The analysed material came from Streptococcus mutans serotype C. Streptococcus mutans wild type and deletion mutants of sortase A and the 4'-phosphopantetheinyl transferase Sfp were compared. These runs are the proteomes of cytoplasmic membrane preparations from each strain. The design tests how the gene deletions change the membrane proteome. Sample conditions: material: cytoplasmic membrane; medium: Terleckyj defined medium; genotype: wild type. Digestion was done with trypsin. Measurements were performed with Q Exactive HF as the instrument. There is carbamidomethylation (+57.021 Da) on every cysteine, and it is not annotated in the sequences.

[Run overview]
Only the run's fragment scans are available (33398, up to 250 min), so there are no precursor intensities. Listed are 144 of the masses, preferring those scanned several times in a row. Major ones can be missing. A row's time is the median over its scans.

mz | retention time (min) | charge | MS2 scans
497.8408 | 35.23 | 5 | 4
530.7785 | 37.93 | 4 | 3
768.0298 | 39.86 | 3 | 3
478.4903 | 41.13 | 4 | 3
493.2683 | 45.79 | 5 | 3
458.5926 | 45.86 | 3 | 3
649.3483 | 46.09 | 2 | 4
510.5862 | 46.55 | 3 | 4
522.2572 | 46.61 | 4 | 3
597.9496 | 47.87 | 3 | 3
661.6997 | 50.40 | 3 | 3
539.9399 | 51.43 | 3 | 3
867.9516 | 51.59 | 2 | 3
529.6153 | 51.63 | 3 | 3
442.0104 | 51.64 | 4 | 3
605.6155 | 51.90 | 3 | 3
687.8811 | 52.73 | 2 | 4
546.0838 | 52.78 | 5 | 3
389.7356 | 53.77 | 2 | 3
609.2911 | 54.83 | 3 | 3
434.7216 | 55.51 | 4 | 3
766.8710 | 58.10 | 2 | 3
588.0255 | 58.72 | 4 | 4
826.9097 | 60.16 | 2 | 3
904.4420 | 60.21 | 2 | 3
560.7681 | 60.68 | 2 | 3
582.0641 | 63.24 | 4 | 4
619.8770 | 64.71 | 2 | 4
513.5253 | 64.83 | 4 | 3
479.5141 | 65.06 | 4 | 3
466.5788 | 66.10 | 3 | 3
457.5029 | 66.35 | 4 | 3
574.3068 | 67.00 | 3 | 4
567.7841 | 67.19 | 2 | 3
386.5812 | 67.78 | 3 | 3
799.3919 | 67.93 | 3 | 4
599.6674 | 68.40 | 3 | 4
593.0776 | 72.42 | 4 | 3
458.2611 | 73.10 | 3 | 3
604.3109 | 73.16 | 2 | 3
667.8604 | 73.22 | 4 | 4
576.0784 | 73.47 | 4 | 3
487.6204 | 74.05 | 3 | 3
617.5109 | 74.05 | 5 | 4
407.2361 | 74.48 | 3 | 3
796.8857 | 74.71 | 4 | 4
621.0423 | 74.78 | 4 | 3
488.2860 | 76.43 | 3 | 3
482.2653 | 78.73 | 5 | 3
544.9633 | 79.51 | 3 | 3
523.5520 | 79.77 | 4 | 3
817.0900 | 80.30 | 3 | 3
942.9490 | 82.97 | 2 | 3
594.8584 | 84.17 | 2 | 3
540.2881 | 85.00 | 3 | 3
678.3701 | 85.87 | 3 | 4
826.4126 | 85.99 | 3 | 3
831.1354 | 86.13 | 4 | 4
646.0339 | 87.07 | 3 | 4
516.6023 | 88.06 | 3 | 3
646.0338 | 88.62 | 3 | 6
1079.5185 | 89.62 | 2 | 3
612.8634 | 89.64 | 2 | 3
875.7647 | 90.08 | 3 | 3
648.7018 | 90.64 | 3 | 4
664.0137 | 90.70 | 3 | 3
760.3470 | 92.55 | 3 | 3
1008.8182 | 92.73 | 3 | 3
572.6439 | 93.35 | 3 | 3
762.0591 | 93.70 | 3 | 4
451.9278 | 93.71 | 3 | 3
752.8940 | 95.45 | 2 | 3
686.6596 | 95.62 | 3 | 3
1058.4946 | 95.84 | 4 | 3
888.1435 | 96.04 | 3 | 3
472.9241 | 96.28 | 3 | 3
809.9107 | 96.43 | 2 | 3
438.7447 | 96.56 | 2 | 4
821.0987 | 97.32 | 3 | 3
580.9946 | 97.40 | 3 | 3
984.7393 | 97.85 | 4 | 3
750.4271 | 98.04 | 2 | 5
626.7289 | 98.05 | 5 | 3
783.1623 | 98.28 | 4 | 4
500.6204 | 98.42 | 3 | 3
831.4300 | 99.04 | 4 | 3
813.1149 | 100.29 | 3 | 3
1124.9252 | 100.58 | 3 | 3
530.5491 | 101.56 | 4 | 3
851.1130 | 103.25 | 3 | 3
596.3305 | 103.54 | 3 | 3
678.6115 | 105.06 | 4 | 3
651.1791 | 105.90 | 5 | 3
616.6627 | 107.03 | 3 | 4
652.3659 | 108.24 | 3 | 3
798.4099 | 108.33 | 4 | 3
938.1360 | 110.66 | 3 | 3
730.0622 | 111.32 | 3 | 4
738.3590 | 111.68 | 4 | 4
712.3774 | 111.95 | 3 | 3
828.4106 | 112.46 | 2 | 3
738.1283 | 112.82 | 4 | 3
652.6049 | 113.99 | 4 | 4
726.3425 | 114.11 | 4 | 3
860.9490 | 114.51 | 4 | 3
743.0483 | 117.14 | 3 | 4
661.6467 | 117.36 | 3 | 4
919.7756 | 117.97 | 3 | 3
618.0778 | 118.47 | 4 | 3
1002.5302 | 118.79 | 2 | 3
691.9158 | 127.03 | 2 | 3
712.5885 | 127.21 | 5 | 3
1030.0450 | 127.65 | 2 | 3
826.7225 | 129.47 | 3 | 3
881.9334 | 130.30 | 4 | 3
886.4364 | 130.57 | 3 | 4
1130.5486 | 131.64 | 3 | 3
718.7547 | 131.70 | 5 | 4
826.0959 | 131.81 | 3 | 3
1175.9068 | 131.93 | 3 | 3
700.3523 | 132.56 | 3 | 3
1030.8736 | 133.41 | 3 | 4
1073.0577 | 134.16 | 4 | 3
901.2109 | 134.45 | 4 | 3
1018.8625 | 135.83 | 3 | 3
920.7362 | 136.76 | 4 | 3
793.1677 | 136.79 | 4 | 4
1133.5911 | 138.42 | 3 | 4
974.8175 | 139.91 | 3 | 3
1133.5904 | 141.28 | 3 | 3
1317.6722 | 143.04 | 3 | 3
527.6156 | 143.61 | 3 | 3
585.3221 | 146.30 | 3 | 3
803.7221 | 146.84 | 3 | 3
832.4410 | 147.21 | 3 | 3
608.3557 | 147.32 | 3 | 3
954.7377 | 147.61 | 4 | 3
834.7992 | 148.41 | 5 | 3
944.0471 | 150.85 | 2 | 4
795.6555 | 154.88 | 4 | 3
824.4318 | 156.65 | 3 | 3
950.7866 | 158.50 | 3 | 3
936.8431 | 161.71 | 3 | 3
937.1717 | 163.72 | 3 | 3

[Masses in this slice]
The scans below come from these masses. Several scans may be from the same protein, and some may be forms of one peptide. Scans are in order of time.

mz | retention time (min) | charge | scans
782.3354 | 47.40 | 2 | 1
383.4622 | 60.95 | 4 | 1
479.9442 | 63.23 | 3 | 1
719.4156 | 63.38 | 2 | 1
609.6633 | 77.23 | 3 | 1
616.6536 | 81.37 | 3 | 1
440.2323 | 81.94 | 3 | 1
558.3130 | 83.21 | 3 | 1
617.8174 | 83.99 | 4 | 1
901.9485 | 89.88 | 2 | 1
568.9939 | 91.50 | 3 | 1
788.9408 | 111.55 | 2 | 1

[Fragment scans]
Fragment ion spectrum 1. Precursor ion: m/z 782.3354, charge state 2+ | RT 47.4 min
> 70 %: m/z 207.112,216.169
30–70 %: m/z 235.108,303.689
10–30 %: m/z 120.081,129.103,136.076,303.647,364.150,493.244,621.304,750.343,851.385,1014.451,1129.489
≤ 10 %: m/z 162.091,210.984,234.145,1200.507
Peptide call: SFEADYTEQMQSK
Estimated confidence: confident
Peaks accounted for: Imm-F 120.081, y1-H2O+ 129.103, Imm-Y 136.076, a2+ 207.112, y2+ 234.145, b2+ 235.108, b3+ 364.150, y4+ 493.244, y5+ 621.304, y6+ 750.343, y7+ 851.385, y8+ 1014.451, y9+ 1129.489, y10+ 1200.507

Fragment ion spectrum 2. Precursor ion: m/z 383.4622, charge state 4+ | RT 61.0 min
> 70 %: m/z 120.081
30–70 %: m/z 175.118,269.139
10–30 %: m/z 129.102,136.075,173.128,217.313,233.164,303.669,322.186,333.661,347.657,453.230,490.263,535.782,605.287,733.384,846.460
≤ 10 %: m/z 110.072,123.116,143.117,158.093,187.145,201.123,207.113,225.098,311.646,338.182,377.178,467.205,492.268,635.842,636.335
Peptide call: LFSLSHLKDLSDR
Estimated confidence: confident
Peaks accounted for: Imm-H 110.072, Imm-F 120.081, y1-NH3+ 158.093, int. SL-CO 173.128, y1+ 175.118, int. SL 201.123, int. SH 225.098, a2+ 233.164, int. LSH 338.182, y3+ 377.178, y4+ 490.263, y8++ 492.268, y9++ 535.782, y5+ 605.287, y11++ 635.842, y6+ 733.384, y7+ 846.460

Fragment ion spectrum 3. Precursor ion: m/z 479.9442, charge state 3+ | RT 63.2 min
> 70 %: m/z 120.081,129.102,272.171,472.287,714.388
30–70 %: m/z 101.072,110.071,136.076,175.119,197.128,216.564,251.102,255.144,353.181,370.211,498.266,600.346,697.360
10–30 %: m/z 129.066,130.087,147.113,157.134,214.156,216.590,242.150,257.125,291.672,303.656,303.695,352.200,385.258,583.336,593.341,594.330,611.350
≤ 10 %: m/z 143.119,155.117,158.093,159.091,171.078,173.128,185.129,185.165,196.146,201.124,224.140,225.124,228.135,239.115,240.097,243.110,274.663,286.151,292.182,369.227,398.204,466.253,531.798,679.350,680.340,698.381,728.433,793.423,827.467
Peptide call: QIQQILNQSIPR
Estimated confidence: confident
Peaks accounted for: a1+ 101.072, y1-NH3+ 158.093, int. SI-CO 173.128, y1+ 175.119, int. SI 201.124, a2+ 214.156, b2-H2O+ 224.140, b2-NH3+ 225.124, y4-NH3++ 228.135, b2+ 242.150, int. NQ 243.110, y2-NH3+ 255.144, int. QQ 257.125, y2+ 272.171, y5-H2O++ 291.672, b3-H2O+ 352.200, b3-NH3+ 353.181, b3+ 370.211, y3+ 385.258, y4+ 472.287, b4+ 498.266, b5-H2O+ 593.341, y5+ 600.346, b5+ 611.350, y6-NH3+ 697.360, y6+ 714.388, y7+ 827.467

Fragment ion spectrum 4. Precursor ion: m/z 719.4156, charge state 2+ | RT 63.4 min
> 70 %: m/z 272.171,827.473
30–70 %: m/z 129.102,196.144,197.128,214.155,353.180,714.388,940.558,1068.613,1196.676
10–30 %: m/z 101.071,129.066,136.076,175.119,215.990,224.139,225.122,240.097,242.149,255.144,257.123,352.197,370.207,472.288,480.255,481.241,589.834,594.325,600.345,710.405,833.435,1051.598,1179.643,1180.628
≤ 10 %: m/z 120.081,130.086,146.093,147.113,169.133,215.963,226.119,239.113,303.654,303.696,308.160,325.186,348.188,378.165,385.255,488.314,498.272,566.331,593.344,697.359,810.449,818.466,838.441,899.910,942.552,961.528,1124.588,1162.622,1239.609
The same neutral mass as scan 3, at another charge and at about the same time. Shared peaks include scan 3's b3+, y1+, y2+, y3+, y4+, y5+, y6+ and y7+.
Peptide call: QIQQILNQSIPR
Estimated confidence: confident
Peaks accounted for: a1+ 101.071, y1+ 175.119, a2+ 214.155, b2-H2O+ 224.139, b2-NH3+ 225.122, b2+ 242.149, y2-NH3+ 255.144, int. QQ 257.123, y2+ 272.171, b3-H2O+ 352.197, b3-NH3+ 353.180, b3+ 370.207, y3+ 385.255, y4+ 472.288, b4-H2O+ 480.255, b4-NH3+ 481.241, y10-H2O++ 589.834, b5-H2O+ 593.344, b5-NH3+ 594.325, y5+ 600.345, y6-NH3+ 697.359, prec-H2O++ 710.405, y6+ 714.388, y7-NH3+ 810.449, y7+ 827.473, y8+ 940.558, y9+ 1068.613, y10-NH3+ 1179.643, y10+ 1196.676

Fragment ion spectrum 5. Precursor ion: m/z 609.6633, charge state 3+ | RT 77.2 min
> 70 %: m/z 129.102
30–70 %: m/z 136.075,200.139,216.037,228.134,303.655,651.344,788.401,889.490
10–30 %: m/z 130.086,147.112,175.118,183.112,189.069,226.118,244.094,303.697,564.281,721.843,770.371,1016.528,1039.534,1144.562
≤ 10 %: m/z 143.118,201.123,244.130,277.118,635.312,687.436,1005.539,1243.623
Peptide call: NLDKIVQEVHTEVFR
Estimated confidence: confident
Peaks accounted for: y1+ 175.118, a2+ 200.139, b2+ 228.134, y9-NH3++ 564.281, y5+ 651.344, y6+ 788.401, y9+ 1144.562

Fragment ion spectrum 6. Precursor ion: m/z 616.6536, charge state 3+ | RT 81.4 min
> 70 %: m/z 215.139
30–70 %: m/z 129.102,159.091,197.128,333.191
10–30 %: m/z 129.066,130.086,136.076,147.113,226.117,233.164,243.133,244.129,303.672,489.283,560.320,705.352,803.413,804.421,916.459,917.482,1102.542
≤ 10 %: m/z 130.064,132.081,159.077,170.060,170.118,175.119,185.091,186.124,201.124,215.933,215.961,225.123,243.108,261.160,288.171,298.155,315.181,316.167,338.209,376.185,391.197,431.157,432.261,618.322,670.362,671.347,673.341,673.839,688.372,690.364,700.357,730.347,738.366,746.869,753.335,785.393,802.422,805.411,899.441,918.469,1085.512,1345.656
Peptide call: EILFDKWNNQAGVWK
Estimated confidence: confident
Peaks accounted for: int. AG 129.066, y1-H2O+ 129.102, y1-NH3+ 130.086, y1+ 147.113, Imm-W 159.091, a2+ 215.139, b2-H2O+ 225.123, int. LF-CO 233.164, int. NQ 243.108, b2+ 243.133, int. DK 244.129, int. LF 261.160, y2-H2O+ 315.181, y2-NH3+ 316.167, y2+ 333.191, b3-H2O+ 338.209, int. LFD 376.185, int. FDK 391.197, y3+ 432.261, y4+ 489.283, y5+ 560.320, b5+ 618.322, y6-NH3+ 671.347, y11++ 673.341, y11++ M+1 673.839, y6+ 688.372, y12-NH3++ 738.366, y12++ 746.869, y7-NH3+ 785.393, y7+ 802.422, y13++ 803.413, y8-NH3+ 899.441, y8+ 916.459, y9-NH3+ 1085.512, y9+ 1102.542, y11+ 1345.656

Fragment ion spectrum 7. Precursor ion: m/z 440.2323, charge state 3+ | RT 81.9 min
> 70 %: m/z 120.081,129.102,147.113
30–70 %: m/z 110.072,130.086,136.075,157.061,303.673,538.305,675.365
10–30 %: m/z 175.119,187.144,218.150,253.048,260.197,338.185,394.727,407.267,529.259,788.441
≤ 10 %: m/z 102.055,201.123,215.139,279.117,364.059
Peptide call: NSDTILHMFLK
Estimated confidence: confident
Peaks accounted for: Imm-H 110.072, Imm-F 120.081, y1-H2O+ 129.102, y1-NH3+ 130.086, y1+ 147.113, int. TI-CO 187.144, int. TI 215.139, y2+ 260.197, int. MF 279.117, y5++ 338.185, y6++ 394.727, y3+ 407.267, int. LHMF 529.259, y4+ 538.305, y5+ 675.365, y6+ 788.441

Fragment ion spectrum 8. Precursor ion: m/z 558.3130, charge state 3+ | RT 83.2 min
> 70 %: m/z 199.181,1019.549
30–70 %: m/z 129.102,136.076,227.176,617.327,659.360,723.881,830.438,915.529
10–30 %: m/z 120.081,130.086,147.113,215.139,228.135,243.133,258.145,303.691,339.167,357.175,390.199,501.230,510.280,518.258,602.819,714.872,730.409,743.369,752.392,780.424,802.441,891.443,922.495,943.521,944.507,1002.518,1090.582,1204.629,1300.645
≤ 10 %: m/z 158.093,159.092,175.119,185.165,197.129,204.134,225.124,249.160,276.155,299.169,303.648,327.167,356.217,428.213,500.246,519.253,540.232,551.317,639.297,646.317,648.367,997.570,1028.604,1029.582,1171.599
Peptide call: IIEEVDLKKQTNDK
Estimated confidence: unlikely
Peaks accounted for: y1-H2O+ 129.102, y1-NH3+ 130.086, y1+ 147.113, a2+ 199.181, b2+ 227.176, b3+ 356.217, y11++ 659.360, y12-H2O++ 714.872, y12++ 723.881, y13++ 780.424

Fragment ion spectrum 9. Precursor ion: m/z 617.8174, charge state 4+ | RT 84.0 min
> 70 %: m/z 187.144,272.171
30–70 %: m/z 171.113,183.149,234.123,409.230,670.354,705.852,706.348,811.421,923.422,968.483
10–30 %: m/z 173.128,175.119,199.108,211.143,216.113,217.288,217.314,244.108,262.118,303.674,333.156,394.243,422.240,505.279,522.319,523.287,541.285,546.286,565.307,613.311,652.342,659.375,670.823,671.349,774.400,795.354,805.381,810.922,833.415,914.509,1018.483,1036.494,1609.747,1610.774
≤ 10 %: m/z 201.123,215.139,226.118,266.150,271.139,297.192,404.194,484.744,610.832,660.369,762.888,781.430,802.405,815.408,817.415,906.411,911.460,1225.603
Peptide call: TINFAAIKPAYNQLQDDFRDK
Estimated confidence: probable
Peaks accounted for: a2+ 187.144, b2+ 215.139, int. KPA 297.192, int. NFA 333.156, int. NFAA 404.194, y4+ 565.307, prec-H2O++++ 613.311, y6+ 795.354, y13++ 805.381, y7-NH3+ 906.411, y7+ 923.422, y8-H2O+ 1018.483, y8+ 1036.494, y13+ 1609.747

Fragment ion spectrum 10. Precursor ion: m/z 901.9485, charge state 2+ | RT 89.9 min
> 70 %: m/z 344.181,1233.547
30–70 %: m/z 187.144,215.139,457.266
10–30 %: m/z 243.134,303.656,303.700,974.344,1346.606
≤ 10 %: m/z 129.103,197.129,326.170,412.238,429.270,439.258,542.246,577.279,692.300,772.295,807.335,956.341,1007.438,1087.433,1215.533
Peptide call: TLEIIPESLDDDSDIK
Estimated confidence: confident
Peaks accounted for: y1-H2O+ 129.103, a2+ 187.144, b2-H2O+ 197.129, b2+ 215.139, int. LE 243.134, b3-H2O+ 326.170, b3+ 344.181, a4+ 429.270, b4-H2O+ 439.258, b4+ 457.266, int. PESLD 542.246, y5+ 577.279, y6+ 692.300, y7+ 807.335, y9+ 1007.438, y11-H2O+ 1215.533, y11+ 1233.547

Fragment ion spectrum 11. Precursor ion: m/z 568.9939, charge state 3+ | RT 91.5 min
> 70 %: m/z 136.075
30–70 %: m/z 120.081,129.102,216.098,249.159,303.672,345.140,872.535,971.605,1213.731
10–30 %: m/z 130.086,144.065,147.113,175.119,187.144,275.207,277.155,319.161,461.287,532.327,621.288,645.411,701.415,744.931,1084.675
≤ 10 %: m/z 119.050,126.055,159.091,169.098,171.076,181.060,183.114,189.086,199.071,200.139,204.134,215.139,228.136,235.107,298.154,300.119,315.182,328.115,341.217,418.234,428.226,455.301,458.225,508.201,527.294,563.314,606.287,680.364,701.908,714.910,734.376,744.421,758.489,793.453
Peptide call: IYSQEIVNLLAWKK
Estimated confidence: confident
Peaks accounted for: y1-H2O+ 129.102, y1-NH3+ 130.086, Imm-Y 136.075, y1+ 147.113, Imm-W 159.091, int. NL-CO 200.139, int. SQ 216.098, int. NL 228.136, a2+ 249.159, y2+ 275.207, b2+ 277.155, int. WK 315.182, int. NLL 341.217, int. SQE 345.140, int. SQEI 458.225, y3+ 461.287, int. YSQE 508.201, y4+ 532.327, prec-NH3+++ 563.314, b5+ 621.288, y5+ 645.411, y12++ 714.910, b6+ 734.376, y6+ 758.489, y7+ 872.535, y8+ 971.605, y9+ 1084.675, y10+ 1213.731

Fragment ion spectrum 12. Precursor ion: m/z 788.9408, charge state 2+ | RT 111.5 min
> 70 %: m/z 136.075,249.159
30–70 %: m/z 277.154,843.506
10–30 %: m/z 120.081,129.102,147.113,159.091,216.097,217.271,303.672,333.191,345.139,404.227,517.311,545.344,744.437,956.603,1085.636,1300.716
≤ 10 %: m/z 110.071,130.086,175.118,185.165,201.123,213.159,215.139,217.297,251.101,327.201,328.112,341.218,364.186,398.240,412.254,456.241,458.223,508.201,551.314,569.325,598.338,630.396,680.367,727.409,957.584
Compared with scan 11, the neutral mass is about 128.09 Da lighter. The peaks in common include that scan's b2+ and y1+. Shifted by that mass: scan 11's y3+ to 333.191 (y2+ here), y4+ to 404.227 (y3+ here), y5+ to 517.311 (y4+ here), y6+ to 630.396 (y5+ here), y7+ to 744.437 (y6+ here).
Peptide call: IYSQEIVNLLAWK
Estimated confidence: confident
Peaks accounted for: y1-H2O+ 129.102, y1-NH3+ 130.086, Imm-Y 136.075, y1+ 147.113, Imm-W 159.091, int. IV-CO 185.165, int. IV 213.159, int. SQ 216.097, a2+ 249.159, int. YS 251.101, b2+ 277.154, int. IVN 327.201, y2+ 333.191, int. NLL 341.218, int. SQE 345.139, b3+ 364.186, y3+ 404.227, int. NLLA 412.254, int. EIVN 456.241, int. SQEI 458.223, int. YSQE 508.201, y4+ 517.311, y10-H2O++ 598.338, y5+ 630.396, y6-NH3+ 727.409, y6+ 744.437, y7+ 843.506, y9+ 1085.636, y11+ 1300.716

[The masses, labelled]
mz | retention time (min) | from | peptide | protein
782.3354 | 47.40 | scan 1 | SFEADYTEQMQSK | Dynamin N-terminal domain-containing protein (Q8DV34)
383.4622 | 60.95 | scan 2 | LFSLSHLKDLSDR | Dynamin N-terminal domain-containing protein (Q8DV34)
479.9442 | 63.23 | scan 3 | QIQQILNQSIPR | Dynamin N-terminal domain-containing protein (Q8DV34)
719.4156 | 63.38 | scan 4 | QIQQILNQSIPR | Dynamin N-terminal domain-containing protein (Q8DV34)
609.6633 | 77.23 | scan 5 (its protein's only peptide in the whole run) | NLDKIVQEVHTEVFR | Fe-S-cluster oxidoreductase (Q8DV29) (rests on one peptide)
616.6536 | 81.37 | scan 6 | EILFDKWNNQAGVWK | Dynamin N-terminal domain-containing protein (Q8DV34)
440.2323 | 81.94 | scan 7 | NSDTILHMFLK | Dynamin N-terminal domain-containing protein (Q8DV34)
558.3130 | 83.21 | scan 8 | IIEEVDLKKQTNDK (only a guess) | Dynamin N-terminal domain-containing protein (Q8DV34), if the peptide is right
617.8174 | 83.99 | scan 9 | TINFAAIKPAYNQLQDDFRDK | Dynamin N-terminal domain-containing protein (Q8DV34)
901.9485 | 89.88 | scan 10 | TLEIIPESLDDDSDIK | Dynamin N-terminal domain-containing protein (Q8DV34)
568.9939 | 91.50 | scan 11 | IYSQEIVNLLAWKK | Dynamin N-terminal domain-containing protein (Q8DV34)
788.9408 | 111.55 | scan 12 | IYSQEIVNLLAWK | Dynamin N-terminal domain-containing protein (Q8DV34)

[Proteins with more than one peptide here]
- Scans 1, 2, 3, 4, 6, 7, 9, 10, 11 and 12: 9 peptides of Dynamin N-terminal domain-containing protein (SMU_682, Q8DV34). These scans cover residues 14-28, 123-138, 244-254, 375-386, 546-558, 565-577, 616-636 and 837-850 of its 852 residues. Scan 8 may belong here too.